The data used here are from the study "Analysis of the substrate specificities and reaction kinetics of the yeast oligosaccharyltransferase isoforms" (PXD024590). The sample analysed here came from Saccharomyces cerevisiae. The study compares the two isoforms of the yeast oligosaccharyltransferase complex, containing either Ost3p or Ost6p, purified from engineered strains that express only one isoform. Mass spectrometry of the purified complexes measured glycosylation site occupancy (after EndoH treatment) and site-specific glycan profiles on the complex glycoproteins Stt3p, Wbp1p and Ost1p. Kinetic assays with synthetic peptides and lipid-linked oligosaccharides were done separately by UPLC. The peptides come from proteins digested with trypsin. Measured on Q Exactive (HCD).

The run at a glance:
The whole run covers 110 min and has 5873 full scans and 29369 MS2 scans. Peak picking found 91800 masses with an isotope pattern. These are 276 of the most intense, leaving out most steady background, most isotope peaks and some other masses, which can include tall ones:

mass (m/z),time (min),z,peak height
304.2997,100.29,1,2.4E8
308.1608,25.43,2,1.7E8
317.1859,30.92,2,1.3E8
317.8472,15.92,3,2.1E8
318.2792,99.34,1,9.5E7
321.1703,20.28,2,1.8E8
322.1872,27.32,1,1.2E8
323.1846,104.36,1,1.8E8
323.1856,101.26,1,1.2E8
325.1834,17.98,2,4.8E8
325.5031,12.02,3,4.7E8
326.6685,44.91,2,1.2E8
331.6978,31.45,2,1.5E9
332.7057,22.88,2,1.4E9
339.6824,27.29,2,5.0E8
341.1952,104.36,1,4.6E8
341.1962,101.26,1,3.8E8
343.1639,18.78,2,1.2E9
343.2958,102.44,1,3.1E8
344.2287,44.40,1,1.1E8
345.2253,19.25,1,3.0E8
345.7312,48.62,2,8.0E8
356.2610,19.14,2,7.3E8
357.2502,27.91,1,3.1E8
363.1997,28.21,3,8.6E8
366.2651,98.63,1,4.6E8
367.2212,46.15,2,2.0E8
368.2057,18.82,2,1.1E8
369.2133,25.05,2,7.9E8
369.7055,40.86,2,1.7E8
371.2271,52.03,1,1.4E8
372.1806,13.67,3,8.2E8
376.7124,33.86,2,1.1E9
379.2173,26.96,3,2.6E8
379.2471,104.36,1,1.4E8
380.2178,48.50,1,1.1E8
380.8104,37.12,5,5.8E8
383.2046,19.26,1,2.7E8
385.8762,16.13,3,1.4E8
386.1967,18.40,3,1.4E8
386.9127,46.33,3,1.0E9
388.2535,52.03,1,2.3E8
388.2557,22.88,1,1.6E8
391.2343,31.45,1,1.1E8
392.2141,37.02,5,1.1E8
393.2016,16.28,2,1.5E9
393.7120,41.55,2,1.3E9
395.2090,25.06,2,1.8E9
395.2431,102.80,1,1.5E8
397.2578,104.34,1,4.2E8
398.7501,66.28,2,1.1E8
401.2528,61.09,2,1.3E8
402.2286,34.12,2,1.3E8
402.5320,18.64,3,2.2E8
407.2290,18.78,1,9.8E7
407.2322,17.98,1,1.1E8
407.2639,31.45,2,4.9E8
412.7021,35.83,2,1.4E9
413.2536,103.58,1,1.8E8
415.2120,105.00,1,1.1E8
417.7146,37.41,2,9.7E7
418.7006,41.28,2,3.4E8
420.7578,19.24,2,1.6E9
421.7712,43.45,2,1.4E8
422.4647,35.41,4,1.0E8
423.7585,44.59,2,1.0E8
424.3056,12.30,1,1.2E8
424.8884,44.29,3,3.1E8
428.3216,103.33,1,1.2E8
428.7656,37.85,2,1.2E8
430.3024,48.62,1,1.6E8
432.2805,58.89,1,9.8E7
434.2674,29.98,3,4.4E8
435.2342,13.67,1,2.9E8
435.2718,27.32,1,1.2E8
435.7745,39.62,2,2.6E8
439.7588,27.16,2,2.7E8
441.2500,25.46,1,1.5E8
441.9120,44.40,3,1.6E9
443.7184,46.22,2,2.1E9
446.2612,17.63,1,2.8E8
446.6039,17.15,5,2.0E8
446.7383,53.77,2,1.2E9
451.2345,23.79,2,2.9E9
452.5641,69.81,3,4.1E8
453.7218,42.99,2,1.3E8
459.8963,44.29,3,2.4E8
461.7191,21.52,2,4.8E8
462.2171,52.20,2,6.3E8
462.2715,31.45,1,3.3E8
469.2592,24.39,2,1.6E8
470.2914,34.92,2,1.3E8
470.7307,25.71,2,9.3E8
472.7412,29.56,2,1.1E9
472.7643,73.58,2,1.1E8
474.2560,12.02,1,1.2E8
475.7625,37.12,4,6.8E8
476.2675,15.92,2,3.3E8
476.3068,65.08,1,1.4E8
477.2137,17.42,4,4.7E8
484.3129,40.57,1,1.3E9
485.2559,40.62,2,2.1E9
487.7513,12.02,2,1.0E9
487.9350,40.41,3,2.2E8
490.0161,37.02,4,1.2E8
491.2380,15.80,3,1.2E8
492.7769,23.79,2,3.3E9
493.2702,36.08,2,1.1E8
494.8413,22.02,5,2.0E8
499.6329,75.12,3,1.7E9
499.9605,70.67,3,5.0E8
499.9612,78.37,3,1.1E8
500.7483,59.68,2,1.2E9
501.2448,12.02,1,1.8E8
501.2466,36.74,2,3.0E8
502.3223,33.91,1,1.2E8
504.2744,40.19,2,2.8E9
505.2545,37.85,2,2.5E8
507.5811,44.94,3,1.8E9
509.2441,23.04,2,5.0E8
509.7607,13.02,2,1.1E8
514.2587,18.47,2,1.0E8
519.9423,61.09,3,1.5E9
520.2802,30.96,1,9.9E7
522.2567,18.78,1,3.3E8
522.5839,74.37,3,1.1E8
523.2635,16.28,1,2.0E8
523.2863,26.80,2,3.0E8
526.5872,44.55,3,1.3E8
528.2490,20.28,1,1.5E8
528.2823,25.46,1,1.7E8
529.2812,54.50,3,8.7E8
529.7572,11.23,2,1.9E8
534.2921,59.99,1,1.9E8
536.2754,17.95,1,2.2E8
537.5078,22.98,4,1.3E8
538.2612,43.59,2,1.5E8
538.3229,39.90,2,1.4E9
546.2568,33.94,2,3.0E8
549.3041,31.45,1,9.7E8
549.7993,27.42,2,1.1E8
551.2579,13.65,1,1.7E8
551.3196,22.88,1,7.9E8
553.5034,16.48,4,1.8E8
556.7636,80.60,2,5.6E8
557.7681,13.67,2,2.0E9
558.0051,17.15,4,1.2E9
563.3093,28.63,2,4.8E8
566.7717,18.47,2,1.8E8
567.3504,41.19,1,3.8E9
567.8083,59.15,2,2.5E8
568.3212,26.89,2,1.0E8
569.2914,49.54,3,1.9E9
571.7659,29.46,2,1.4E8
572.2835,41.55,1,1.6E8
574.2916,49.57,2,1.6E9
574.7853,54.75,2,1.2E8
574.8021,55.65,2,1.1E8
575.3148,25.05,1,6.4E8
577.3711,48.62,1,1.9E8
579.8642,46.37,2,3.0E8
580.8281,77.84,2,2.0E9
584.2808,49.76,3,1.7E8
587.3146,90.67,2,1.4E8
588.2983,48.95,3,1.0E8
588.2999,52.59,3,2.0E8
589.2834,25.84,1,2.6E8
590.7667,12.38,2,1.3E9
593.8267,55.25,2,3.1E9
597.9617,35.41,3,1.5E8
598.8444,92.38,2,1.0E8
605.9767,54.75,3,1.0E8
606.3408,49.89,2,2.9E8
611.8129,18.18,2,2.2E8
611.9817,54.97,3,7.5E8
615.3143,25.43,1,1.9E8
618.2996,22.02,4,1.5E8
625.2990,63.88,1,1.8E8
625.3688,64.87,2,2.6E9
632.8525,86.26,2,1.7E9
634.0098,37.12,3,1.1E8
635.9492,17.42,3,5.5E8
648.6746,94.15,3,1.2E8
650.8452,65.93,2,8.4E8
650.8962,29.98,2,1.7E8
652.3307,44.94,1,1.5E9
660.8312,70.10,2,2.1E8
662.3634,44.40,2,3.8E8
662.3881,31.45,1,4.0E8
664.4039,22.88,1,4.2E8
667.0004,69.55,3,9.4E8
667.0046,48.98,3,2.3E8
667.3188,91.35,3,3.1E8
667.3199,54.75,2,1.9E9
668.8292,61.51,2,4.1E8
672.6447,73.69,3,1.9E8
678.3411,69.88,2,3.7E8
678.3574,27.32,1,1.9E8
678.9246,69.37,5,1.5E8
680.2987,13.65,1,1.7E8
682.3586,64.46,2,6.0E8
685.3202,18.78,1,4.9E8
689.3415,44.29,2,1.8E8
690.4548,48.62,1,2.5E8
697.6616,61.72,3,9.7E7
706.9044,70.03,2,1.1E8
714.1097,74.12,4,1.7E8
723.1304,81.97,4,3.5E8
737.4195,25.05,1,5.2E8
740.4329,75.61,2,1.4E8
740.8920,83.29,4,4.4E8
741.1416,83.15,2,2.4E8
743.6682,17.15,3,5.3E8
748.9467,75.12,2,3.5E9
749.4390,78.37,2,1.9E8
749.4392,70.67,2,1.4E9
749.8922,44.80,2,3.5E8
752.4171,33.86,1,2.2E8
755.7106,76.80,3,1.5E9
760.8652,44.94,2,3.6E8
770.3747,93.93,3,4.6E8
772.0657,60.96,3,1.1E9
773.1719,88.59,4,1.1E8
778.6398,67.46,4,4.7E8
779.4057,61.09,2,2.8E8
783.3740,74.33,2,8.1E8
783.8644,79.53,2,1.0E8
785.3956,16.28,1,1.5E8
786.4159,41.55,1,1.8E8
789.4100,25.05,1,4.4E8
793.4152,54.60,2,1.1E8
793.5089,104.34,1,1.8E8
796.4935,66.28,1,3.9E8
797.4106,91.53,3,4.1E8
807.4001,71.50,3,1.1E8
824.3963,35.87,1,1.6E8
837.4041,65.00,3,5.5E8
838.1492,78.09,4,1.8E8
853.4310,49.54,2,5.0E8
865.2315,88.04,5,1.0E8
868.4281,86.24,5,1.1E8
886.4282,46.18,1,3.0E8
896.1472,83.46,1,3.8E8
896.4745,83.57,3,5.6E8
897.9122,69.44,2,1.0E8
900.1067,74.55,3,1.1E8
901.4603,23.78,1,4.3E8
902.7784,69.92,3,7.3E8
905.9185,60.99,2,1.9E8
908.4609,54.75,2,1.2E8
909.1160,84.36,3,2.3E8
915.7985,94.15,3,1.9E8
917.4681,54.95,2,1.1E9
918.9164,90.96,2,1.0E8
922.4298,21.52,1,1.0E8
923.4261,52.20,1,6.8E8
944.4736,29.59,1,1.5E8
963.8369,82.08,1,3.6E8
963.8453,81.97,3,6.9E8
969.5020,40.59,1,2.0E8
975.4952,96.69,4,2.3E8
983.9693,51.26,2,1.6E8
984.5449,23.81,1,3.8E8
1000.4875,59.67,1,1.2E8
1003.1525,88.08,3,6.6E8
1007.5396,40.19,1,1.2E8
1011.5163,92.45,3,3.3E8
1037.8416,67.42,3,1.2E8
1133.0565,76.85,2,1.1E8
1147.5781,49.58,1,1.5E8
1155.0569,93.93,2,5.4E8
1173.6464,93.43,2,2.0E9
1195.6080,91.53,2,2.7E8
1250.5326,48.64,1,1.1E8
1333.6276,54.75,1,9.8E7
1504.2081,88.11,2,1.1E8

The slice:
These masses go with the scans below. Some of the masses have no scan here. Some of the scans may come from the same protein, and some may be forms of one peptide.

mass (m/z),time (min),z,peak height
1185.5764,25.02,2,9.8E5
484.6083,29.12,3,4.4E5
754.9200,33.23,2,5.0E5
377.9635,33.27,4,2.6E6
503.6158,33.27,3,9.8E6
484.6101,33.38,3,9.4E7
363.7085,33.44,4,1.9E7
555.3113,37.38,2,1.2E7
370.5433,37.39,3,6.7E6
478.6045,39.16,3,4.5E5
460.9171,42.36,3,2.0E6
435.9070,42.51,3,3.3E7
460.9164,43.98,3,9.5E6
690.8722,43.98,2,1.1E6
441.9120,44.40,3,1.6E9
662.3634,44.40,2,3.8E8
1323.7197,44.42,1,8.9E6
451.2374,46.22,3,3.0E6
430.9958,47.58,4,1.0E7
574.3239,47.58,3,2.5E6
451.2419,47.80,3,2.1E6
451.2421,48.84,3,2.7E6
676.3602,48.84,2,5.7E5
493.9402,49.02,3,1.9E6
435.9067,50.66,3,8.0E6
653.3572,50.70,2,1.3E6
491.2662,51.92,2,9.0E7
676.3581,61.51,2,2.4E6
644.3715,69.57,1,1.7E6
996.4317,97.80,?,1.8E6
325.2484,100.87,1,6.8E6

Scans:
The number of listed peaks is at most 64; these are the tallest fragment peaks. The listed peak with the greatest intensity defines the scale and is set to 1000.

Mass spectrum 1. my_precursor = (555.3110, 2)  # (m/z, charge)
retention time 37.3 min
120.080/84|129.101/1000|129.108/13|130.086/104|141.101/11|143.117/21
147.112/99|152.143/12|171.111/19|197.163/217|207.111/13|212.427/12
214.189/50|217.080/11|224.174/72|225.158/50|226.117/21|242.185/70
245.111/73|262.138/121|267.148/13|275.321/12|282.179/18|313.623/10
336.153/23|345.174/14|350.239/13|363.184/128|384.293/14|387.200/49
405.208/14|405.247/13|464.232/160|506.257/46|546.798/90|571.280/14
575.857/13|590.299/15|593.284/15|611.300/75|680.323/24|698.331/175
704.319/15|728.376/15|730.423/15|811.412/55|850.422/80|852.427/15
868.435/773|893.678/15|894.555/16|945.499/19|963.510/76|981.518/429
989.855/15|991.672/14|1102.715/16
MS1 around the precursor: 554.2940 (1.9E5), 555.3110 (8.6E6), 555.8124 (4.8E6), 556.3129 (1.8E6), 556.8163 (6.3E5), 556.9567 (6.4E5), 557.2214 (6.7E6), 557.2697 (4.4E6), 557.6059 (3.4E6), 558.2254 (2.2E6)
Ranking:
- KIGLSFTTDK | 0.90
Annotation:
* 120.080 = F immonium
* 129.101 = y1-H2O
* 130.086 = y1-NH3
* 143.117 = internal-IG-CO
* 147.112 = y1
* 171.111 = internal-IG
* 214.189 = a2
* 217.080 = internal-TD
* 224.174 = b2-H2O
* 225.158 = b2-NH3
* 242.185 = b2
* 245.111 = y2-NH3
* 262.138 = y2
* 282.179 = b3-NH3
* 336.153 = internal-SFT
* 345.174 = y3-H2O
* 363.184 = y3
* 405.208 = internal-GLSF
* 464.232 = y4
* 546.798 = precursor-NH3 2+
* 593.284 = y5-H2O
* 611.300 = y5
* 680.323 = y6-H2O
* 698.331 = y6
* 811.412 = y7
* 850.422 = y8-H2O
* 868.435 = y8
* 945.499 = b9-H2O
* 963.510 = b9
* 981.518 = y9

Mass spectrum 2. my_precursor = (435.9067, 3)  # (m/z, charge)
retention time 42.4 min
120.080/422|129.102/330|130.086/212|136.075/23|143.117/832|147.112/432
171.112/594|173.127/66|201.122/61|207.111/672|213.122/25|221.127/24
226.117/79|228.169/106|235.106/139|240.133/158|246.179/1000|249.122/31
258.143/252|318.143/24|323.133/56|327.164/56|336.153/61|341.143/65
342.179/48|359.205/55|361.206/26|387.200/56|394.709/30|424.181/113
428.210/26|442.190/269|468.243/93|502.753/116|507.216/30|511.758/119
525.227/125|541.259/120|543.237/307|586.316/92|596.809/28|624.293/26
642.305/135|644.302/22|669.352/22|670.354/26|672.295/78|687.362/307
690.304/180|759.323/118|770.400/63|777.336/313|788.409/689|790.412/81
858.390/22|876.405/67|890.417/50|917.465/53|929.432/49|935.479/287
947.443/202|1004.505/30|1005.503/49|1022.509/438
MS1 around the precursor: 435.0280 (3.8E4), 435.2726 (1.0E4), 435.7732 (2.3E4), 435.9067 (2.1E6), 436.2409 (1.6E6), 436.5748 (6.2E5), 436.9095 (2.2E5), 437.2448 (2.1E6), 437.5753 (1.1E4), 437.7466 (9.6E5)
Ranking:
- IGLSFTTD[Dehydrated]KDVK | 0.80
- IGLSFTTDKD[Dehydrated]VK | 0.05
Positional isomers that this scan does not fully resolve.
Annotation (top candidate):
* 120.080 = F immonium
* 129.102 = y1-H2O
* 130.086 = y1-NH3
* 143.117 = a2
* 147.112 = y1
* 171.112 = b2
* 173.127 = internal-LS-CO
* 201.122 = internal-LS
* 207.111 = internal-SF-CO
* 221.127 = internal-FT-CO
* 226.117 = internal-D[Dehydrated]K
* 228.169 = y2-H2O
* 235.106 = internal-SF
* 240.133 = internal-GLS-H2O
* 246.179 = y2
* 249.122 = internal-FT
* 258.143 = internal-GLS
* 318.143 = internal-SFT-H2O
* 327.164 = internal-TD[Dehydrated]K
* 336.153 = internal-SFT
* 341.143 = internal-D[Dehydrated]KD
* 361.206 = y3
* 394.709 = y7 2+
* 428.210 = internal-TTD[Dehydrated]K
* 442.190 = internal-TD[Dehydrated]KD
* 468.243 = y8 2+
* 502.753 = y9-H2O 2+
* 511.758 = y9 2+
* 586.316 = y5
* 596.809 = y11 2+
* 669.352 = y6-H2O
* 687.362 = y6
* 770.400 = y7-H2O
* 788.409 = y7
* 917.465 = y8-H2O
* 935.479 = y8
* 1004.505 = y9-H2O
* 1022.509 = y9

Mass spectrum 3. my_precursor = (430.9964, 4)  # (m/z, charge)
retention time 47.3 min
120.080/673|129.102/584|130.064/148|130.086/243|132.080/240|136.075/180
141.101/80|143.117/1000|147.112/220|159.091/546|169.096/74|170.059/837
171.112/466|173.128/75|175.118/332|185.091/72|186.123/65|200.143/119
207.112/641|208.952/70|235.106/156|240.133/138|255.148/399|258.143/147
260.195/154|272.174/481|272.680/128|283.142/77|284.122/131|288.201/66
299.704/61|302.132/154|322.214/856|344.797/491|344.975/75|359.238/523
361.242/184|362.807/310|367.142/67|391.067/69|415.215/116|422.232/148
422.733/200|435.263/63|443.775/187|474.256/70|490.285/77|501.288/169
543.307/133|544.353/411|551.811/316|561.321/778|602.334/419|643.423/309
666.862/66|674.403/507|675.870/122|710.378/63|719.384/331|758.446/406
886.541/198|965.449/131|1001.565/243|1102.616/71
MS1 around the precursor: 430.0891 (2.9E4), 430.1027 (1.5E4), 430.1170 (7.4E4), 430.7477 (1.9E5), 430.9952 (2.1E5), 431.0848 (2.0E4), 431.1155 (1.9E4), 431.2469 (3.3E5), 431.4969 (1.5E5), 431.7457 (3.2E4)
Ranking:
- IGLSFTTDKDVK[Carbamidomethyl]AIR | 0.90
Annotation:
* 120.080 = F immonium
* 143.117 = a2
* 171.112 = b2
* 175.118 = y1
* 207.112 = internal-SF-CO
* 235.106 = internal-SF
* 240.133 = internal-GLS-H2O
* 258.143 = internal-GLS
* 272.680 = y4 2+
* 288.201 = y2
* 322.214 = y5 2+
* 359.238 = y3
* 435.263 = y7-NH3 2+
* 443.775 = y7 2+
* 501.288 = y8 2+
* 544.353 = y4
* 551.811 = y9 2+
* 602.334 = y10 2+
* 643.423 = y5
* 666.862 = y11-H2O 2+
* 675.870 = y11 2+
* 710.378 = y12-H2O 2+
* 719.384 = y12 2+
* 758.446 = y6
* 886.541 = y7
* 1001.565 = y8
* 1102.616 = y9

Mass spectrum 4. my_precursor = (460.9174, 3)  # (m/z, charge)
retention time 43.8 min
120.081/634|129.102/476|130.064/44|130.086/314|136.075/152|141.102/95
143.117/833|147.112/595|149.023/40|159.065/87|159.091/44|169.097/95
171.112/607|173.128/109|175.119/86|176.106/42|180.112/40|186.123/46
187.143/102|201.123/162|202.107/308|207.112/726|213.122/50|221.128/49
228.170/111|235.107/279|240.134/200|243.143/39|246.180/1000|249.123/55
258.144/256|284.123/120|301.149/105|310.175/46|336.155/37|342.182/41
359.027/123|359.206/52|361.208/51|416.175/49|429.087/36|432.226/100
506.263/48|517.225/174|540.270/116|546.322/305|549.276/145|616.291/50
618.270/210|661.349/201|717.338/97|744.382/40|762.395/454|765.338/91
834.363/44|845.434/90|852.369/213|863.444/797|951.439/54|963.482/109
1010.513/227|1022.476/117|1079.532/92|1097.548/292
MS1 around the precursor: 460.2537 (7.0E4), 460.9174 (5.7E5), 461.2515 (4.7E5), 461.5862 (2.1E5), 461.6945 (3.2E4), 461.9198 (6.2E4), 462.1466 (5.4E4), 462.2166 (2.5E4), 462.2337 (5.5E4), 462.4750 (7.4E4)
Relative to scan 3, the neutral mass is about 340.23 Da lighter. Recurring here: scan 3's b2. Shifted by that mass, divided by the ion's charge: scan 3's y7 to 546.322 (y4 here), y8 to 661.349 (y5 here), y9 to 762.395 (y6 here), y10 2+ to 432.226 (y7 2+ here), y12 2+ to 549.276 (y9 2+ here).
Ranking:
- IGLSFTTDK[Carbamidomethyl]DVK | 0.90
Annotation:
* 120.081 = F immonium
* 129.102 = y1-H2O
* 130.086 = y1-NH3
* 143.117 = a2
* 147.112 = y1
* 171.112 = b2
* 173.128 = internal-LS-CO
* 201.123 = internal-LS
* 207.112 = internal-SF-CO
* 221.128 = internal-FT-CO
* 228.170 = y2-H2O
* 235.107 = internal-SF
* 240.134 = internal-GLS-H2O
* 246.180 = y2
* 249.123 = internal-FT
* 258.144 = internal-GLS
* 301.149 = internal-DK[Carbamidomethyl]
* 336.155 = internal-SFT
* 361.208 = y3
* 416.175 = internal-DK[Carbamidomethyl]D
* 432.226 = y7 2+
* 517.225 = internal-TDK[Carbamidomethyl]D
* 540.270 = y9-H2O 2+
* 546.322 = y4
* 549.276 = y9 2+
* 661.349 = y5
* 744.382 = y6-H2O
* 762.395 = y6
* 845.434 = y7-H2O
* 863.444 = y7
* 1010.513 = y8
* 1079.532 = y9-H2O
* 1097.548 = y9

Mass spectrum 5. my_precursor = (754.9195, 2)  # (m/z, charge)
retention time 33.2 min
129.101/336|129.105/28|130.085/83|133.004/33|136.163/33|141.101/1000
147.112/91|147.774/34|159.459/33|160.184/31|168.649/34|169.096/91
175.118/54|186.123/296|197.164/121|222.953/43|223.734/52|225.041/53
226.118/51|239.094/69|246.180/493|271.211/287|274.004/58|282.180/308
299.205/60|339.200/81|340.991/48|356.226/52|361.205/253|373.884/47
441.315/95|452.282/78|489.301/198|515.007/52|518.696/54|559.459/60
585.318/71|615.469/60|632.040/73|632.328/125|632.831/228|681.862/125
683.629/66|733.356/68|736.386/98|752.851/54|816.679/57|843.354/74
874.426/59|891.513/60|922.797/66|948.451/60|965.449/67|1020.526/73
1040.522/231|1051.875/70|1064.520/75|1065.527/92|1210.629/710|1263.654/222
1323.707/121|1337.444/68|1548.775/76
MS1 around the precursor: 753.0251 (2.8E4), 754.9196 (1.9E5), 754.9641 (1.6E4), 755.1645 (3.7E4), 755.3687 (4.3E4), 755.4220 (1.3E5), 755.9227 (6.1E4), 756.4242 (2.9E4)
Compared with scan 4, this peptide measures about 128.09 Da heavier. Shared peaks include scan 4's y1, y2 and y3. Moved by the same mass: that scan's b2 to 299.205.
Ranking:
- K[Carbamidomethyl]IGLSFTTDKDVK | 0.55
- [Carbamidomethyl]-KIGLSFTTDKDVK | 0.35
Positional isomers that this scan does not fully resolve.
Annotation (top candidate):
* 129.101 = y1-H2O
* 130.085 = y1-NH3
* 147.112 = y1
* 246.180 = y2
* 271.211 = a2
* 282.180 = b2-NH3
* 299.205 = b2
* 339.200 = b3-NH3
* 356.226 = b3
* 361.205 = y3
* 452.282 = b4-NH3
* 489.301 = y4
* 632.328 = b11 2+
* 681.862 = b12 2+
* 1020.526 = b9
* 1040.522 = y9
* 1210.629 = y11
* 1263.654 = b11
* 1323.707 = y12

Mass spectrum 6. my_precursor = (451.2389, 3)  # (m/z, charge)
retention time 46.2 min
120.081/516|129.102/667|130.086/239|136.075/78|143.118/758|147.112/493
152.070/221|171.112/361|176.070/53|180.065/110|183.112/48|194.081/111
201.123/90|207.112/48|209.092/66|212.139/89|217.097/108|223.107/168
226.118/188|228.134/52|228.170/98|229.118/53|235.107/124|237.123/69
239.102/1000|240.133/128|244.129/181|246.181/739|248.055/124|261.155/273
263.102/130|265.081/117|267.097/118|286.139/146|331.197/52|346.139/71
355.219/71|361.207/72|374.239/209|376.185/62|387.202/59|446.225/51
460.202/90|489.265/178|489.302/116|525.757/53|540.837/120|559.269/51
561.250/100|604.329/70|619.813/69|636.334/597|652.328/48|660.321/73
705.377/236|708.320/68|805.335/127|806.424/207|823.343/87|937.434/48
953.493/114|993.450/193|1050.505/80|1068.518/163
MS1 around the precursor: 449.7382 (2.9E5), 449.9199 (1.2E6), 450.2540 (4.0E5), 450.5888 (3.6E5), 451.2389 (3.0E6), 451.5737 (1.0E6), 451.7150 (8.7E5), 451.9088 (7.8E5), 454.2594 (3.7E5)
Against scan 4, the neutral mass is about 29.04 Da lighter. Recurring here: that scan's b2, y1, y2 and y3. Shifted by that mass: scan 4's y9 to 1068.518.
Ranking:
- IGLS[Formyl]FTTDKDVK | 0.90
Annotation:
* 120.081 = F immonium
* 129.102 = y1-H2O
* 130.086 = y1-NH3
* 143.118 = a2
* 147.112 = y1
* 171.112 = b2
* 228.170 = y2-H2O
* 246.181 = y2
* 286.139 = internal-GLS[Formyl]
* 361.207 = y3
* 376.185 = internal-LS[Formyl]F
* 446.225 = internal-TTDK
* 460.202 = internal-TDKD
* 489.302 = y4
* 525.757 = y9-H2O 2+
* 604.329 = y5
* 619.813 = y11 2+
* 705.377 = y6
* 806.424 = y7
* 953.493 = y8
* 1050.505 = y9-H2O
* 1068.518 = y9

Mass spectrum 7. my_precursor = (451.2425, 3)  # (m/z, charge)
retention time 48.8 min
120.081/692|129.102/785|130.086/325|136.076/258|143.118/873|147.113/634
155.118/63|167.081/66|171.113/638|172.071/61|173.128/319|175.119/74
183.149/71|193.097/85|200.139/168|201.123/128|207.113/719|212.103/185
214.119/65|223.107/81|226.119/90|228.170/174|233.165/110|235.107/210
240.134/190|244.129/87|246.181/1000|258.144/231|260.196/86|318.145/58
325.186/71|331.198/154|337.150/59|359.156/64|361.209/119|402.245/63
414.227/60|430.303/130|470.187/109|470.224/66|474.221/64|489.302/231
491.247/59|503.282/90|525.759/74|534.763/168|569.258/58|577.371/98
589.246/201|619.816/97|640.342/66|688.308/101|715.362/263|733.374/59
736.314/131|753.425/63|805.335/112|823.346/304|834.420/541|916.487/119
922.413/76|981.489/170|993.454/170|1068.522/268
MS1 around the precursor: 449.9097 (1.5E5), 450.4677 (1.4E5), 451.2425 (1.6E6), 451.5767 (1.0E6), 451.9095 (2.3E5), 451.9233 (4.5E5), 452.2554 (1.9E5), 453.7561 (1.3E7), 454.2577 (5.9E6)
Same precursor as scan 6, but 3 min later. A modification may sit on another residue here, which would move the fragments between the two sites. Shared peaks include scan 6's b2, y1, y2, y3, y4, y9 and y11 2+.
Ranking:
- IGLSFTT[Formyl]DKDVK | 0.85
Annotation:
* 120.081 = F immonium
* 129.102 = y1-H2O
* 130.086 = y1-NH3
* 143.118 = a2
* 147.113 = y1
* 171.113 = b2
* 173.128 = internal-LS-CO
* 201.123 = internal-LS
* 207.113 = internal-SF-CO
* 228.170 = y2-H2O
* 235.107 = internal-SF
* 240.134 = internal-GLS-H2O
* 244.129 = internal-DK
* 246.181 = y2
* 258.144 = internal-GLS
* 359.156 = internal-DKD
* 361.209 = y3
* 474.221 = internal-TT[Formyl]DK
* 489.302 = y4
* 491.247 = y8 2+
* 525.759 = y9-H2O 2+
* 534.763 = y9 2+
* 619.816 = y11 2+
* 715.362 = y6-H2O
* 733.374 = y6
* 834.420 = y7
* 981.489 = y8
* 1068.522 = y9

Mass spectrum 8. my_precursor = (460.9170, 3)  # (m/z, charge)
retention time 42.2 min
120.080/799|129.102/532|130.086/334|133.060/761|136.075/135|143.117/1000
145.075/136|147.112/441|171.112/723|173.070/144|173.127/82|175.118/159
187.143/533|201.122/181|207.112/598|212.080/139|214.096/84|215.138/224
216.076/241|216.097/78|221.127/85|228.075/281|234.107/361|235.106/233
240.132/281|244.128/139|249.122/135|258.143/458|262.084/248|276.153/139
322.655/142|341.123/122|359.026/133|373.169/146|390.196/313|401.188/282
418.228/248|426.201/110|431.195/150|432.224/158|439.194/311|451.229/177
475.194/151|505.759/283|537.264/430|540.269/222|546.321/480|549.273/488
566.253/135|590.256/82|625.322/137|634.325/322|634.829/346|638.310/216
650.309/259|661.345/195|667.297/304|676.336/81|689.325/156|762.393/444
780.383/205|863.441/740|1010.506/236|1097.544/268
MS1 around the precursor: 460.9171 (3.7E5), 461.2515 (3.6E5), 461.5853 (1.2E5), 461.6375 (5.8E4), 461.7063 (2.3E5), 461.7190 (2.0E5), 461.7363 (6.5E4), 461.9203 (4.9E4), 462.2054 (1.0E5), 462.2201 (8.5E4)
Same precursor as scan 4, but 2 min earlier. A modification may sit on another residue here, which would move the fragments between the two sites. Shared peaks include that scan's y4, y5, y6, y7, y7 2+, y8, y9 and y9 2+.
Ranking:
- IGLSFTTDKD[Carbamidomethyl]VK | 0.50
- IGLSFTTDK[Carbamidomethyl]DVK | 0.20
Positional isomers that this scan does not fully resolve.
Annotation (top candidate):
* 120.080 = F immonium
* 129.102 = y1-H2O
* 130.086 = y1-NH3
* 143.117 = a2
* 147.112 = y1
* 171.112 = b2
* 173.127 = internal-LS-CO
* 201.122 = internal-LS
* 207.112 = internal-SF-CO
* 221.127 = internal-FT-CO
* 235.106 = internal-SF
* 240.132 = internal-GLS-H2O
* 244.128 = internal-DK
* 249.122 = internal-FT
* 258.143 = internal-GLS
* 418.228 = y3
* 432.224 = y7 2+
* 505.759 = y8 2+
* 540.269 = y9-H2O 2+
* 546.321 = y4
* 549.273 = y9 2+
* 625.322 = y11-H2O 2+
* 634.325 = y11 2+
* 634.829 = y11 2+ M+1
* 661.345 = y5
* 762.393 = y6
* 863.441 = y7
* 1010.506 = y8
* 1097.544 = y9

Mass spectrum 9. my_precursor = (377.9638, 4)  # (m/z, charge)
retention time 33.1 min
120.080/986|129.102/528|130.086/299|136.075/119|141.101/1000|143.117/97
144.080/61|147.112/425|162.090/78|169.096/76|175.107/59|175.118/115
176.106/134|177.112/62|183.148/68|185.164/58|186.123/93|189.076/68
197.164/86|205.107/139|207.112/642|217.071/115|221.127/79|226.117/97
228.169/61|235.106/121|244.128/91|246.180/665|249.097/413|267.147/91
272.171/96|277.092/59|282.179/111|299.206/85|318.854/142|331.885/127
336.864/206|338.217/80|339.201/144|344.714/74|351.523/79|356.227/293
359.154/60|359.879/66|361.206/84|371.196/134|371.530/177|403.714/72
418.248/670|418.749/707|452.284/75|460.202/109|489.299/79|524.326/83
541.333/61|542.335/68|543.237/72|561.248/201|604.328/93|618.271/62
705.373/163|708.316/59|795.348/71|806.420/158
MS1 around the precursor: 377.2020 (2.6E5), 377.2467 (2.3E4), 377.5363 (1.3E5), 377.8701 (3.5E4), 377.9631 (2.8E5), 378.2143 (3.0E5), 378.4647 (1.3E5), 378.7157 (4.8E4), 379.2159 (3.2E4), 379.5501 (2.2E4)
Compared with scan 4, the neutral mass is about 128.10 Da heavier. The peaks in common include that scan's y1, y2 and y3. Shifted by that mass: scan 4's b2 to 299.206.
Ranking:
- [Carbamidomethyl]-KIGLSFTTDKDVK | 0.85
- K[Carbamidomethyl]IGLSFTTDKDVK | 0.05
Positional isomers that this scan does not fully resolve.
Annotation (top candidate):
* 120.080 = F immonium
* 129.102 = y1-H2O
* 130.086 = y1-NH3
* 141.101 = b2-H2O 2+
* 147.112 = y1
* 186.123 = b1
* 207.112 = internal-SF-CO
* 228.169 = y2-H2O
* 235.106 = internal-SF
* 244.128 = internal-DK
* 246.180 = y2
* 282.179 = b2-NH3
* 299.206 = b2
* 338.217 = b3-H2O
* 339.201 = b3-NH3
* 356.227 = b3
* 359.154 = internal-DKD
* 361.206 = y3
* 403.714 = y7 2+
* 452.284 = b4-NH3
* 460.202 = internal-TDKD
* 489.299 = y4
* 604.328 = y5
* 705.373 = y6
* 806.420 = y7

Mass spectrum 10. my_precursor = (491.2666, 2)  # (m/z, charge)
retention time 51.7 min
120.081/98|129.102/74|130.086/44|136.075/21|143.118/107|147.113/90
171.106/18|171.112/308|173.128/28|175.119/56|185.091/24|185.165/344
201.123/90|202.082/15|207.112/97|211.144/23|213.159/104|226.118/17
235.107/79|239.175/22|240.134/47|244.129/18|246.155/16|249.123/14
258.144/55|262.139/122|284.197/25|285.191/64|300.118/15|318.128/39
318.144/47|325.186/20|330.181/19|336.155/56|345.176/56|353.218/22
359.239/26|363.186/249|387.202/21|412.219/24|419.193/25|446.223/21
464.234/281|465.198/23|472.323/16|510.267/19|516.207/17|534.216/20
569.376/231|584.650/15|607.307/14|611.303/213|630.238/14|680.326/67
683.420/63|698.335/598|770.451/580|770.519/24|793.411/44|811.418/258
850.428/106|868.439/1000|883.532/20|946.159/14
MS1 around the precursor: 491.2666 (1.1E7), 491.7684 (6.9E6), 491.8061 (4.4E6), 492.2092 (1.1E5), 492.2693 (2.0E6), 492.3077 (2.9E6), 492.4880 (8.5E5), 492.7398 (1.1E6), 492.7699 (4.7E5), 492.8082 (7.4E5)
Against scan 1, the neutral mass is about 128.09 Da lighter. Recurring here: that scan's y1, y2, y3, y4, y5, y6, y7 and y8.
Ranking:
- IGLSFTTDK | 0.99
Annotation:
* 120.081 = F immonium
* 129.102 = y1-H2O
* 130.086 = y1-NH3
* 143.118 = a2
* 147.113 = y1
* 171.112 = b2
* 173.128 = internal-LS-CO
* 201.123 = internal-LS
* 207.112 = internal-SF-CO
* 235.107 = internal-SF
* 240.134 = internal-GLS-H2O
* 244.129 = y2-H2O
* 249.123 = internal-FT
* 258.144 = internal-GLS
* 262.139 = y2
* 284.197 = b3
* 300.118 = internal-TTD-H2O
* 318.128 = internal-TTD
* 318.144 = internal-SFT-H2O
* 336.155 = internal-SFT
* 345.176 = y3-H2O
* 353.218 = b4-H2O
* 363.186 = y3
* 446.223 = y4-H2O
* 464.234 = y4
* 465.198 = internal-FTTD
* 611.303 = y5
* 680.326 = y6-H2O
* 698.335 = y6
* 793.411 = y7-H2O
* 811.418 = y7
* 850.428 = y8-H2O
* 868.439 = y8

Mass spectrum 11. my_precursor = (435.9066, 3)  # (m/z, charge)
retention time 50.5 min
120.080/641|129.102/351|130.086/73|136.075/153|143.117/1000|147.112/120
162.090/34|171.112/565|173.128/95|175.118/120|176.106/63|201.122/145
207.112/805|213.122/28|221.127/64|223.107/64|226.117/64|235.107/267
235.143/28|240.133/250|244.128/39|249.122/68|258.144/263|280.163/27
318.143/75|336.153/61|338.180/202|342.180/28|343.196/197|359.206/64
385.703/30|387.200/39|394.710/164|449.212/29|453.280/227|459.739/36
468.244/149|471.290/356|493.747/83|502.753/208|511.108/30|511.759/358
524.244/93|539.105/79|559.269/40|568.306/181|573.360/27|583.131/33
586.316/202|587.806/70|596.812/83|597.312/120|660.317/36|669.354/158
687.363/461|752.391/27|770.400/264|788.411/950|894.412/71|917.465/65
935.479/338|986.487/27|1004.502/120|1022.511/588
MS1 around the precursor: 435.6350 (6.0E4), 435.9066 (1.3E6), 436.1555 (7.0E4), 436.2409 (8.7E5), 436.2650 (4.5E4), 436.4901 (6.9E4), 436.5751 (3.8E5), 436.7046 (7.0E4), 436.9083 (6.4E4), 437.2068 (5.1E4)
Relative to scan 4, this peptide measures about 75.03 Da lighter. Recurring here: that scan's b2 and y1. Moved by the same mass, divided by the ion's charge: that scan's y4 to 471.290, y5 to 586.316, y6 to 687.363, y7 to 788.411, y7 2+ to 394.710.
Ranking:
- IGLSFTTDKD[Dehydrated]VK | 0.85
Annotation:
* 120.080 = F immonium
* 129.102 = y1-H2O
* 130.086 = y1-NH3
* 143.117 = a2
* 147.112 = y1
* 171.112 = b2
* 173.128 = internal-LS-CO
* 201.122 = internal-LS
* 207.112 = internal-SF-CO
* 221.127 = internal-FT-CO
* 226.117 = internal-KD[Dehydrated]
* 235.107 = internal-SF
* 240.133 = internal-GLS-H2O
* 244.128 = internal-DK
* 249.122 = internal-FT
* 258.144 = internal-GLS
* 318.143 = internal-SFT-H2O
* 336.153 = internal-SFT
* 343.196 = y3
* 385.703 = y7-H2O 2+
* 394.710 = y7 2+
* 453.280 = y4-H2O
* 468.244 = y8 2+
* 471.290 = y4
* 502.753 = y9-H2O 2+
* 511.759 = y9 2+
* 568.306 = y10 2+
* 586.316 = y5
* 587.806 = y11-H2O 2+
* 596.812 = y11 2+
* 597.312 = y11 2+ M+1
* 669.354 = y6-H2O
* 687.363 = y6
* 770.400 = y7-H2O
* 788.411 = y7
* 917.465 = y8-H2O
* 935.479 = y8
* 1004.502 = y9-H2O
* 1022.511 = y9

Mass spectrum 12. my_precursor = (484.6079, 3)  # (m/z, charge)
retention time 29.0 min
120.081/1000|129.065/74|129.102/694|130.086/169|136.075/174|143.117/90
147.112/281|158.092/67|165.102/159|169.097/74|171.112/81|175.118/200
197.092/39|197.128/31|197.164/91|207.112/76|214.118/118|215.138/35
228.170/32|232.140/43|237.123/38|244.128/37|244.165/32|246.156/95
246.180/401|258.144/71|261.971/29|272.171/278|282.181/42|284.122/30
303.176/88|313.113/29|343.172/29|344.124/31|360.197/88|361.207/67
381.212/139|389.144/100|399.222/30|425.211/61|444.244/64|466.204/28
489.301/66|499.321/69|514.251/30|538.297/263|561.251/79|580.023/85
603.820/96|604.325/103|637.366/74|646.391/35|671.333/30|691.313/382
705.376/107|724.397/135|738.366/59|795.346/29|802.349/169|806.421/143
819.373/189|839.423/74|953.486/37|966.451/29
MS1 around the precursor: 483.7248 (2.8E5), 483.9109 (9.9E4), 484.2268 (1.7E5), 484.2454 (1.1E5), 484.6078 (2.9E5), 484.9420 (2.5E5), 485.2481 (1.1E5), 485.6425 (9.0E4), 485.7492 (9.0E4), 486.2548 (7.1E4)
Relative to scan 9, this peptide measures about 57.02 Da lighter. Recurring here: scan 9's y1, y2, y3, y4, y5, y6 and y7.
Ranking:
- KIGLSFTTDKDVK | 0.99
Annotation:
* 120.081 = F immonium
* 129.102 = y1-H2O
* 130.086 = y1-NH3
* 147.112 = y1
* 228.170 = y2-H2O
* 246.180 = y2
* 258.144 = internal-GLS
* 282.181 = b3-NH3
* 361.207 = y3
* 489.301 = y4
* 499.321 = b5
* 603.820 = b11 2+
* 604.325 = y5
* 646.391 = b6
* 705.376 = y6
* 806.421 = y7
* 953.486 = y8

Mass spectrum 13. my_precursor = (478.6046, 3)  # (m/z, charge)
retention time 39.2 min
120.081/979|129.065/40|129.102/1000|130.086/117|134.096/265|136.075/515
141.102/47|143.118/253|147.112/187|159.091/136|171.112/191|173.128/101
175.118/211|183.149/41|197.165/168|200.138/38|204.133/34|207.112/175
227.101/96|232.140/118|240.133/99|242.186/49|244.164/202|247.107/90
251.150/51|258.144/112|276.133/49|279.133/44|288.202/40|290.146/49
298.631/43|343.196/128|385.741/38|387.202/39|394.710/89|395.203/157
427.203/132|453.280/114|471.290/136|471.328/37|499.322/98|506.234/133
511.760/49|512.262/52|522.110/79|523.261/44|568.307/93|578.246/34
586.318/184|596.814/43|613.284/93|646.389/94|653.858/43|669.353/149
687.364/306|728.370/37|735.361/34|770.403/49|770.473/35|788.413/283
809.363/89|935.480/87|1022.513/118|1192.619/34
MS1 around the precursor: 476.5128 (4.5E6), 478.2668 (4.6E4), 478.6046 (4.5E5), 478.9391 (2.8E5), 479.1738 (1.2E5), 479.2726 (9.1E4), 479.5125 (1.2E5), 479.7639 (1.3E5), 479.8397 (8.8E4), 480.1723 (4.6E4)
Relative to scan 12, the neutral mass is about 18.01 Da lighter. Shared peaks include scan 12's b5, b6 and y1. Moved by the same mass: that scan's y3 to 343.196, y4 to 471.290, y5 to 586.318, y6 to 687.364, y7 to 788.413.
Ranking:
- KIGLSFTTDKD[Dehydrated]VK | 0.85
Annotation:
* 120.081 = F immonium
* 129.102 = y1-H2O
* 130.086 = y1-NH3
* 141.102 = b3-H2O 2+
* 147.112 = y1
* 240.133 = internal-GLS-H2O
* 242.186 = b2
* 258.144 = internal-GLS
* 343.196 = y3
* 394.710 = y7 2+
* 453.280 = y4-H2O
* 471.290 = y4
* 471.328 = a5
* 499.322 = b5
* 511.760 = y9 2+
* 512.262 = y9 2+ M+1
* 568.307 = y10 2+
* 586.318 = y5
* 596.814 = y11 2+
* 646.389 = b6
* 669.353 = y6-H2O
* 687.364 = y6
* 770.403 = y7-H2O
* 788.413 = y7
* 935.480 = y8
* 1022.513 = y9
* 1192.619 = y11

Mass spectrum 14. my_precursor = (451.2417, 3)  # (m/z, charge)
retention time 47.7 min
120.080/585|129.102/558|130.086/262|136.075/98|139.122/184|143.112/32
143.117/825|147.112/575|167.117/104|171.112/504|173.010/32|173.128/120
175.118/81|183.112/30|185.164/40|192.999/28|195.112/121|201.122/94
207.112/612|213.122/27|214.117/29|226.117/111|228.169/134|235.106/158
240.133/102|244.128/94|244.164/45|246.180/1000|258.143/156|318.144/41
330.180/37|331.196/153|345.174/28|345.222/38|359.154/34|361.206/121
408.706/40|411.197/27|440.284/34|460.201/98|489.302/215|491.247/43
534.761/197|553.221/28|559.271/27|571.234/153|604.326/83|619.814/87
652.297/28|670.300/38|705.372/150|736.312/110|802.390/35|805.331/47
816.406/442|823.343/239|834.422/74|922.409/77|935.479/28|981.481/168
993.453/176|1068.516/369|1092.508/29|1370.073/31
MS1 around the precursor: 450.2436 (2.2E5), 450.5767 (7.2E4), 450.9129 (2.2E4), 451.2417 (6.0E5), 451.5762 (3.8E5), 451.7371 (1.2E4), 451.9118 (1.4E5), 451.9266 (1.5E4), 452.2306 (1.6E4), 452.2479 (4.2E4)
The same precursor as scan 7. A modification may sit on another residue here, which would move the fragments between the two sites. Shared peaks include that scan's y3, y4, y7, y8, y8 2+, y9, y9 2+ and y11 2+.
Ranking:
- IGLSFT[Formyl]TDKDVK | 0.90
Annotation:
* 120.080 = F immonium
* 129.102 = y1-H2O
* 130.086 = y1-NH3
* 143.117 = a2
* 147.112 = y1
* 171.112 = b2
* 173.128 = internal-LS-CO
* 183.112 = internal-LS-H2O
* 201.122 = internal-LS
* 207.112 = internal-SF-CO
* 228.169 = y2-H2O
* 235.106 = internal-SF
* 240.133 = internal-GLS-H2O
* 244.128 = internal-DK
* 246.180 = y2
* 258.143 = internal-GLS
* 345.174 = internal-TDK
* 359.154 = internal-DKD
* 361.206 = y3
* 408.706 = y7-H2O 2+
* 460.201 = internal-TDKD
* 489.302 = y4
* 491.247 = y8 2+
* 534.761 = y9 2+
* 604.326 = y5
* 619.814 = y11 2+
* 705.372 = y6
* 816.406 = y7-H2O
* 834.422 = y7
* 981.481 = y8
* 1068.516 = y9

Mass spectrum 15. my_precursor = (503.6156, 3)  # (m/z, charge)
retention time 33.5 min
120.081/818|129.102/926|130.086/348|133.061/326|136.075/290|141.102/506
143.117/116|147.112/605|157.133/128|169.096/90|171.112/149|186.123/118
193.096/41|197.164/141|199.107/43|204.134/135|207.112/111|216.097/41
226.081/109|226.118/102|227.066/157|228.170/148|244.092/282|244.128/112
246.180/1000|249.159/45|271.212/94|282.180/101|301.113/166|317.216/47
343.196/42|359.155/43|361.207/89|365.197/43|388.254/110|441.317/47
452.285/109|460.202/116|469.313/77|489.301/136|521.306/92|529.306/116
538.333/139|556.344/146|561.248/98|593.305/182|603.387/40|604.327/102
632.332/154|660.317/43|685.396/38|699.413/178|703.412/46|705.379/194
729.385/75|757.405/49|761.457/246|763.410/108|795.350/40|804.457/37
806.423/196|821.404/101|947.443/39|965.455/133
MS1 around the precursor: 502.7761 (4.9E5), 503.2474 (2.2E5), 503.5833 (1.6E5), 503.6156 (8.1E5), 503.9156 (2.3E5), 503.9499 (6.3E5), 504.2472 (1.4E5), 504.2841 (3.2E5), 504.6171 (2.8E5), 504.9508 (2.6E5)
Same neutral mass as scan 9, in a different charge state and at about the same time. Recurring here: scan 9's b1, y1, y2, y3, y4, y5, y6 and y7.
Ranking:
- [Carbamidomethyl]-KIGLSFTTDKDVK | 0.60
- K[Carbamidomethyl]IGLSFTTDKDVK | 0.30
Positional isomers that this scan does not fully resolve.
Annotation (top candidate):
* 120.081 = F immonium
* 129.102 = y1-H2O
* 130.086 = y1-NH3
* 141.102 = b2-H2O 2+
* 143.117 = internal-IG-CO
* 147.112 = y1
* 171.112 = internal-IG
* 186.123 = b1
* 228.170 = y2-H2O
* 244.128 = internal-DK
* 246.180 = y2
* 271.212 = a2
* 282.180 = b2-NH3
* 343.196 = y3-H2O
* 359.155 = internal-DKD
* 361.207 = y3
* 441.317 = a4
* 452.285 = b4-NH3
* 460.202 = internal-TDKD
* 469.313 = b4
* 489.301 = y4
* 538.333 = b5-H2O
* 556.344 = b5
* 604.327 = y5
* 632.332 = b11 2+
* 685.396 = b6-H2O
* 703.412 = b6
* 705.379 = y6
* 804.457 = b7
* 806.423 = y7

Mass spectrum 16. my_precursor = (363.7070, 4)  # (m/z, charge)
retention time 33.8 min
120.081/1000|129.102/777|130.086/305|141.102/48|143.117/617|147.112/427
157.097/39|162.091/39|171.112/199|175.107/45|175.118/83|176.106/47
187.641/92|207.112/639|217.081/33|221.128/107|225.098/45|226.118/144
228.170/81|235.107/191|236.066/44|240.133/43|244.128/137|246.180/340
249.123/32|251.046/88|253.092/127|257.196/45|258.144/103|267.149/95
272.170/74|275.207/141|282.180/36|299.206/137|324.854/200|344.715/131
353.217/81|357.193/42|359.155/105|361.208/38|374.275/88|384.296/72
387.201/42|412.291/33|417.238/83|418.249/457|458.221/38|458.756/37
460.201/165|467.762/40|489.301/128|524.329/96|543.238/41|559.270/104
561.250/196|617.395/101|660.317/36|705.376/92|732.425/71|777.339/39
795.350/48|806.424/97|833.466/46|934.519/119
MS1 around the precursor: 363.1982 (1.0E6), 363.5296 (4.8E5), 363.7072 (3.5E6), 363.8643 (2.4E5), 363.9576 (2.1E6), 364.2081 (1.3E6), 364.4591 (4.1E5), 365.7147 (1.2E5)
The same neutral mass as scan 12, at another charge, but 5 min later. The peaks in common include scan 12's y1, y2, y3, y4, y6 and y7.
Ranking:
- KIGLSFTTDKDVK | 0.99
Annotation:
* 120.081 = F immonium
* 129.102 = y1-H2O
* 130.086 = y1-NH3
* 141.102 = b3-H2O 2+
* 147.112 = y1
* 228.170 = y2-H2O
* 240.133 = internal-GLS-H2O
* 246.180 = y2
* 258.144 = internal-GLS
* 282.180 = b3-NH3
* 299.206 = b3
* 359.155 = internal-DKD
* 361.208 = y3
* 384.296 = a4
* 412.291 = b4
* 458.221 = internal-DKDV
* 460.201 = internal-TDKD
* 489.301 = y4
* 705.376 = y6
* 806.424 = y7

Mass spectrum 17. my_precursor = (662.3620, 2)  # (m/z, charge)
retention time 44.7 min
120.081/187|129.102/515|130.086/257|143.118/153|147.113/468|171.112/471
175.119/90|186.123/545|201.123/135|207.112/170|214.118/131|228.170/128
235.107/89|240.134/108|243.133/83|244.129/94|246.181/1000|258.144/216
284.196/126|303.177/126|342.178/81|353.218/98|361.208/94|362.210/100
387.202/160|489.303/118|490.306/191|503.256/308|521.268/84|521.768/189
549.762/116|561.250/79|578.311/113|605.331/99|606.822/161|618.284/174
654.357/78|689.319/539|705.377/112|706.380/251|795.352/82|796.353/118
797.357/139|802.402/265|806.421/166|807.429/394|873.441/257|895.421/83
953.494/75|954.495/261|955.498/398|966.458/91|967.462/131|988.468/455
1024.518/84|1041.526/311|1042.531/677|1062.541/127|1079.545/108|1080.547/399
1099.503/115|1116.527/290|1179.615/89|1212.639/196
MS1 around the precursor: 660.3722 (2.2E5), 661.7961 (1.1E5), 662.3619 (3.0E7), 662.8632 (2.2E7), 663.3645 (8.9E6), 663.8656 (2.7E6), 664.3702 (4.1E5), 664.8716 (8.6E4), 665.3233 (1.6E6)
Compared with scan 4, this peptide measures about 57.02 Da lighter. The peaks in common include that scan's b2, y1, y2 and y3. Moved by the same mass: that scan's y4 to 489.303, y6 to 705.377, y7 to 806.421, y8 to 953.494.
Ranking:
- IGLSFTTDKDVK | 0.99
Annotation:
* 120.081 = F immonium
* 129.102 = y1-H2O
* 130.086 = y1-NH3
* 143.118 = a2
* 147.113 = y1
* 171.112 = b2
* 228.170 = y2-H2O
* 240.134 = internal-GLS-H2O
* 246.181 = y2
* 258.144 = internal-GLS
* 284.196 = b3
* 353.218 = b4-H2O
* 361.208 = y3
* 489.303 = y4
* 705.377 = y6
* 806.421 = y7
* 953.494 = y8

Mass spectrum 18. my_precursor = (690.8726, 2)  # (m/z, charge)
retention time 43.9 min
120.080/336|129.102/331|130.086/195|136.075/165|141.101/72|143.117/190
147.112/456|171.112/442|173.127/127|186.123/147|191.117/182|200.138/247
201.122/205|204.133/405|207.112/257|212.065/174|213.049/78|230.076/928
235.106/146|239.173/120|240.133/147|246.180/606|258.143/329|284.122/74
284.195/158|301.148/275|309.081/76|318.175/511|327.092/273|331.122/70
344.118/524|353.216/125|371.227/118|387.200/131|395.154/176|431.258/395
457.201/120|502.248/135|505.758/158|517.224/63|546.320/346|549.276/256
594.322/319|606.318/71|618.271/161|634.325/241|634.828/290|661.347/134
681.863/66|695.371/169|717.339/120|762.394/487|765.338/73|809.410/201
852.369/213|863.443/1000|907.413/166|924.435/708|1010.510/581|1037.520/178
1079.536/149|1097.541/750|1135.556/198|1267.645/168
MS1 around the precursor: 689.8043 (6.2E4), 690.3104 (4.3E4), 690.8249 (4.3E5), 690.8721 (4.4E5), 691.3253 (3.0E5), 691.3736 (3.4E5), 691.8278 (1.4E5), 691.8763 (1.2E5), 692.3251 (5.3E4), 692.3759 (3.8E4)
The same neutral mass as scan 4, at another charge and at about the same time. The peaks in common include scan 4's y2, y4, y5, y6, y7, y8, y9 and y9 2+.
Ranking:
- IGLSFTTDK[Carbamidomethyl]DVK | 0.60
- IGLSFTTDKD[Carbamidomethyl]VK | 0.15
Positional isomers that this scan does not fully resolve.
Annotation (top candidate):
* 120.080 = F immonium
* 129.102 = y1-H2O
* 130.086 = y1-NH3
* 143.117 = a2
* 147.112 = y1
* 171.112 = b2
* 173.127 = internal-LS-CO
* 201.122 = internal-LS
* 207.112 = internal-SF-CO
* 235.106 = internal-SF
* 240.133 = internal-GLS-H2O
* 246.180 = y2
* 258.143 = internal-GLS
* 284.195 = b3
* 301.148 = internal-DK[Carbamidomethyl]
* 353.216 = b4-H2O
* 371.227 = b4
* 505.758 = y8 2+
* 517.224 = internal-TDK[Carbamidomethyl]D
* 546.320 = y4
* 549.276 = y9 2+
* 634.325 = y11 2+
* 634.828 = y11 2+ M+1
* 661.347 = y5
* 681.863 = precursor-H2O 2+
* 762.394 = y6
* 863.443 = y7
* 1010.510 = y8
* 1079.536 = y9-H2O
* 1097.541 = y9
* 1135.556 = b10
* 1267.645 = y11

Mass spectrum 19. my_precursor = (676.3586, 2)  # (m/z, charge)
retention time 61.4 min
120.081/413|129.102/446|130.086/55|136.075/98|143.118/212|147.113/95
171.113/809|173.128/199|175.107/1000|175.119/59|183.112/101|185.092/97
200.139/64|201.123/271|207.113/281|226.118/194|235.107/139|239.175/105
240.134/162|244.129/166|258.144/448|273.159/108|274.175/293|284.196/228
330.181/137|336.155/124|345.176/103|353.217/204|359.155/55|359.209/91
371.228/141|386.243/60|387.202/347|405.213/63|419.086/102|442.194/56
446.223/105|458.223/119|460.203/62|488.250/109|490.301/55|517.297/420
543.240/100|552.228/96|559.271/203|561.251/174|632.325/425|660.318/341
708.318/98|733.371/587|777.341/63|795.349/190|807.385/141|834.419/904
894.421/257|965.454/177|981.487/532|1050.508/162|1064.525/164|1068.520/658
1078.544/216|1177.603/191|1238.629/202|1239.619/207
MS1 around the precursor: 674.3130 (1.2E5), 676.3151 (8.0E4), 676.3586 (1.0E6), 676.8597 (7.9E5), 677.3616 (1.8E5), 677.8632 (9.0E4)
Ranking: not identified

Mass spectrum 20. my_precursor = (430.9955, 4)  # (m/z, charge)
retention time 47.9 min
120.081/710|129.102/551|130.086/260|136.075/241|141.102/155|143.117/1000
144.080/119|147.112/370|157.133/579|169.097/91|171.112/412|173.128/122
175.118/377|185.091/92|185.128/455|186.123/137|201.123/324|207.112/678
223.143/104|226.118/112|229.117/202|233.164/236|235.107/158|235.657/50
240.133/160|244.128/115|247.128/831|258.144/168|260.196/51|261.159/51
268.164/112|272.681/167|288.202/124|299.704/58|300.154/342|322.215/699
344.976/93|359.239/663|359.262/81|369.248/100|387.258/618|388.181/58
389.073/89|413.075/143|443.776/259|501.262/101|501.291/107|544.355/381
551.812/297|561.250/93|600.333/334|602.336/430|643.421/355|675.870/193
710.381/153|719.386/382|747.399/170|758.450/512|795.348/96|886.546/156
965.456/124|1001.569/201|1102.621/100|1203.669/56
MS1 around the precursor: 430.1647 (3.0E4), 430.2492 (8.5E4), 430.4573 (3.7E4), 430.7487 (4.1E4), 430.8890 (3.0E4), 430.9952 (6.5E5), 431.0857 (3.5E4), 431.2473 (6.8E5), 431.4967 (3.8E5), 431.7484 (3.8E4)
The same precursor as scan 3. Recurring here: that scan's y7 2+, y8, y8 2+, y9, y9 2+, y10 2+, y11 2+ and y12 2+.
Ranking:
- IGLSFTTDKDVK[Carbamidomethyl]AIR | 0.90
Annotation:
* 120.081 = F immonium
* 143.117 = a2
* 157.133 = internal-AI-CO
* 171.112 = b2
* 173.128 = internal-LS-CO
* 175.118 = y1
* 185.128 = internal-AI
* 201.123 = internal-LS
* 207.112 = internal-SF-CO
* 235.107 = internal-SF
* 240.133 = internal-GLS-H2O
* 244.128 = internal-DK
* 258.144 = internal-GLS
* 272.681 = y4 2+
* 288.202 = y2
* 322.215 = y5 2+
* 359.239 = y3
* 443.776 = y7 2+
* 501.291 = y8 2+
* 544.355 = y4
* 551.812 = y9 2+
* 602.336 = y10 2+
* 643.421 = y5
* 675.870 = y11 2+
* 710.381 = y12-H2O 2+
* 719.386 = y12 2+
* 758.450 = y6
* 886.546 = y7
* 1001.569 = y8
* 1102.621 = y9
* 1203.669 = y10

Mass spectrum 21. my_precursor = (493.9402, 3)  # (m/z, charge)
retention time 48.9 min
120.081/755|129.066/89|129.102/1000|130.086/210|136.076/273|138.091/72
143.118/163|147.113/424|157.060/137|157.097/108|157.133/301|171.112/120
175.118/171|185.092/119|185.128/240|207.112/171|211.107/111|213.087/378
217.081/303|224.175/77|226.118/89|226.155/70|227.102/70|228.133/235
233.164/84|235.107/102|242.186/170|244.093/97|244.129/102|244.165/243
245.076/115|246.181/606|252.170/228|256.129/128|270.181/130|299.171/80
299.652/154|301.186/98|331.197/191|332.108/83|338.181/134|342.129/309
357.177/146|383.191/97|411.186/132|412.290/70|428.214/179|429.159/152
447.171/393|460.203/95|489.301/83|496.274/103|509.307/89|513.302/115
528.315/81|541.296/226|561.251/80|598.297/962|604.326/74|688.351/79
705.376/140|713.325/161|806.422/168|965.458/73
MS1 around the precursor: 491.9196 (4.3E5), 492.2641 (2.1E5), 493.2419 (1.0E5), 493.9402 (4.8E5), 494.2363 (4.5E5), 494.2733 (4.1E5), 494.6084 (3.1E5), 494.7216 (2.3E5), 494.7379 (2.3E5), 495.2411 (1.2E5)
Ranking:
- KIGLS[Formyl]FTTDKDVK | 0.45
- [Formyl]-KIGLSFTTDKDVK | 0.40
Positional isomers that this scan does not fully resolve.
Annotation (top candidate):
* 120.081 = F immonium
* 129.102 = y1-H2O
* 130.086 = y1-NH3
* 147.113 = y1
* 224.175 = b2-H2O
* 242.186 = b2
* 246.181 = y2
* 412.290 = b4
* 460.203 = internal-TDKD
* 489.301 = y4
* 509.307 = b5-H2O
* 604.326 = y5
* 688.351 = y6-NH3
* 705.376 = y6
* 806.422 = y7

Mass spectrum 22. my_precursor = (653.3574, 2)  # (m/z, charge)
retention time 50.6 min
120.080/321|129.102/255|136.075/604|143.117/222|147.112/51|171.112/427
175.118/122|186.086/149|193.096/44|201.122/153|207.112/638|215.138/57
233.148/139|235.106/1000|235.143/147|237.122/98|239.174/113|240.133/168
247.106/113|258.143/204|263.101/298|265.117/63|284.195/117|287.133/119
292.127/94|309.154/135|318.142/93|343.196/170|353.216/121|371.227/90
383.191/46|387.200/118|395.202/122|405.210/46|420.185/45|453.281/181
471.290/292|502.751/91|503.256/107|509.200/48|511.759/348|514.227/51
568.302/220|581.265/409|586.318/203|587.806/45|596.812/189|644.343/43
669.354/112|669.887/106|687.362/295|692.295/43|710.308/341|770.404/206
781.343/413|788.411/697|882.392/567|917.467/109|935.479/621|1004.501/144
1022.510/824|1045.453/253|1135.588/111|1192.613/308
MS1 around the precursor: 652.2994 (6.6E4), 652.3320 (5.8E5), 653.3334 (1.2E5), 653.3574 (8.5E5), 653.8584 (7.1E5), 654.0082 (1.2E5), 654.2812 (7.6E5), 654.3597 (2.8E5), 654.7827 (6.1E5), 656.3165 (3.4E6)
The same neutral mass as scan 11, in a different charge state and at about the same time. Recurring here: that scan's y5, y6, y7, y8, y9, y9 2+, y10 2+ and y11 2+.
Ranking:
- IGLSFTTDKD[Dehydrated]VK | 0.85
Annotation:
* 120.080 = F immonium
* 129.102 = y1-H2O
* 143.117 = a2
* 147.112 = y1
* 171.112 = b2
* 201.122 = internal-LS
* 207.112 = internal-SF-CO
* 235.106 = internal-SF
* 240.133 = internal-GLS-H2O
* 258.143 = internal-GLS
* 284.195 = b3
* 343.196 = y3
* 353.216 = b4-H2O
* 371.227 = b4
* 405.210 = internal-GLSF
* 453.281 = y4-H2O
* 471.290 = y4
* 502.751 = y9-H2O 2+
* 503.256 = y9-H2O 2+ M+1
* 511.759 = y9 2+
* 568.302 = y10 2+
* 586.318 = y5
* 587.806 = y11-H2O 2+
* 596.812 = y11 2+
* 644.343 = precursor-H2O 2+
* 669.354 = y6-H2O
* 687.362 = y6
* 770.404 = y7-H2O
* 788.411 = y7
* 917.467 = y8-H2O
* 935.479 = y8
* 1004.501 = y9-H2O
* 1022.510 = y9
* 1135.588 = y10
* 1192.613 = y11

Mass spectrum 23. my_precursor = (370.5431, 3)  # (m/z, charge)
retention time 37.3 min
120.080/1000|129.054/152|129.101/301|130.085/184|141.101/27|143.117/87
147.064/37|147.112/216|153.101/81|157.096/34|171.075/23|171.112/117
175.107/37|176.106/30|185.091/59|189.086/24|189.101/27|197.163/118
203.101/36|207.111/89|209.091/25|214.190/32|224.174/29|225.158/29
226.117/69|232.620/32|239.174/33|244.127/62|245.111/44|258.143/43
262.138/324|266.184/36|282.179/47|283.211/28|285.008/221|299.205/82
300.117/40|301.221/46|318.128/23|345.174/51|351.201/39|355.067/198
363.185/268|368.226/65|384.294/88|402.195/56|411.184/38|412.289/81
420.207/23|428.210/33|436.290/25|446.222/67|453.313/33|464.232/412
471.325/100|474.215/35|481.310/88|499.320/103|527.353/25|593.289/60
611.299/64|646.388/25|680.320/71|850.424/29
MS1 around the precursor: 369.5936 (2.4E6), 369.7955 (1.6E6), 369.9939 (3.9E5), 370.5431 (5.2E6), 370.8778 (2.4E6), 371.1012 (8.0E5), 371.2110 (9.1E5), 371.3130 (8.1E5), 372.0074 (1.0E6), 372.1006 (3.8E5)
The same neutral mass as scan 1, in a different charge state and at about the same time. Shared peaks include scan 1's y1, y2, y3, y4 and y5.
Ranking:
- KIGLSFTTDK | 0.90
Annotation:
* 120.080 = F immonium
* 129.101 = y1-H2O
* 130.085 = y1-NH3
* 141.101 = b3-H2O 2+
* 143.117 = internal-IG-CO
* 147.112 = y1
* 171.112 = internal-IG
* 175.107 = internal-TT-CO
* 185.091 = internal-TT-H2O
* 203.101 = internal-TT
* 214.190 = a2
* 224.174 = b2-H2O
* 225.158 = b2-NH3
* 232.620 = y4 2+
* 244.127 = y2-H2O
* 245.111 = y2-NH3
* 258.143 = internal-GLS
* 262.138 = y2
* 282.179 = b3-NH3
* 299.205 = b3
* 300.117 = internal-TTD-H2O
* 318.128 = internal-TTD
* 345.174 = y3-H2O
* 363.185 = y3
* 384.294 = a4
* 412.289 = b4
* 446.222 = y4-H2O
* 464.232 = y4
* 471.325 = a5
* 481.310 = b5-H2O
* 499.320 = b5
* 593.289 = y5-H2O
* 611.299 = y5
* 646.388 = b6
* 680.320 = y6-H2O
* 850.424 = y8-H2O

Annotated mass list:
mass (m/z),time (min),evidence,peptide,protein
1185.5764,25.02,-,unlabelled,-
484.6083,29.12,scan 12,KIGLSFTTDKDVK,WBP1
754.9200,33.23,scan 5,K[Carbamidomethyl]IGLSFTTDKDVK (site uncertain),WBP1
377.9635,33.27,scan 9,[Carbamidomethyl]-KIGLSFTTDKDVK (site uncertain),WBP1
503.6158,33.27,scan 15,[Carbamidomethyl]-KIGLSFTTDKDVK (site uncertain),WBP1
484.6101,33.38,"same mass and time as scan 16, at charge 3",KIGLSFTTDKDVK,WBP1
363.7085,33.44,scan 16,KIGLSFTTDKDVK,WBP1
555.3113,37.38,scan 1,KIGLSFTTDK,WBP1
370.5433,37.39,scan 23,KIGLSFTTDK,WBP1
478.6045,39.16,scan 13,KIGLSFTTDKD[Dehydrated]VK,WBP1
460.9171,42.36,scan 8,IGLSFTTDKD[Carbamidomethyl]VK (uncertain),"WBP1, if the peptide is right"
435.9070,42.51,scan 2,IGLSFTTD[Dehydrated]KDVK (site uncertain),WBP1
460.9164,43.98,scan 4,IGLSFTTDK[Carbamidomethyl]DVK,WBP1
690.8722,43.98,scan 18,IGLSFTTDK[Carbamidomethyl]DVK (uncertain),"WBP1, if the peptide is right"
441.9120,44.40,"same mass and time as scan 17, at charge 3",IGLSFTTDKDVK,WBP1
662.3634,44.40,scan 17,IGLSFTTDKDVK,WBP1
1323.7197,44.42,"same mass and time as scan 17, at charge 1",IGLSFTTDKDVK,WBP1
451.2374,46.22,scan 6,IGLS[Formyl]FTTDKDVK,WBP1
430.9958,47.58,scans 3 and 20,IGLSFTTDKDVK[Carbamidomethyl]AIR,WBP1
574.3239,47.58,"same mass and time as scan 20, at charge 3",IGLSFTTDKDVK[Carbamidomethyl]AIR,WBP1
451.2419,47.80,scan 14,IGLSFT[Formyl]TDKDVK,WBP1
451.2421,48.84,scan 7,IGLSFTT[Formyl]DKDVK,WBP1
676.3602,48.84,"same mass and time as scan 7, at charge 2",IGLSFTT[Formyl]DKDVK,WBP1
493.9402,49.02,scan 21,KIGLS[Formyl]FTTDKDVK (site uncertain),WBP1
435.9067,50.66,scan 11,IGLSFTTDKD[Dehydrated]VK,WBP1
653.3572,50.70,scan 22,IGLSFTTDKD[Dehydrated]VK,WBP1
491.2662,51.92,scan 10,IGLSFTTDK,WBP1
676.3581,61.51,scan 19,unlabelled,-
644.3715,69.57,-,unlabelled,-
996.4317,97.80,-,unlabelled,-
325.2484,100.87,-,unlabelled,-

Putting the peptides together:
- Scans 1, 2, 3, 4, 5, 6, 7, 9, 10, 11, 12, 13, 14, 15, 16, 17, 20, 21, 22 and 23: 5 peptides of Dolichyl-diphosphooligosaccharide--protein glycosyltransferase subunit WBP1 (WBP1, P33767). These scans cover residues 361-376 of its 430 residues. Scans 8 and 18 may belong here too.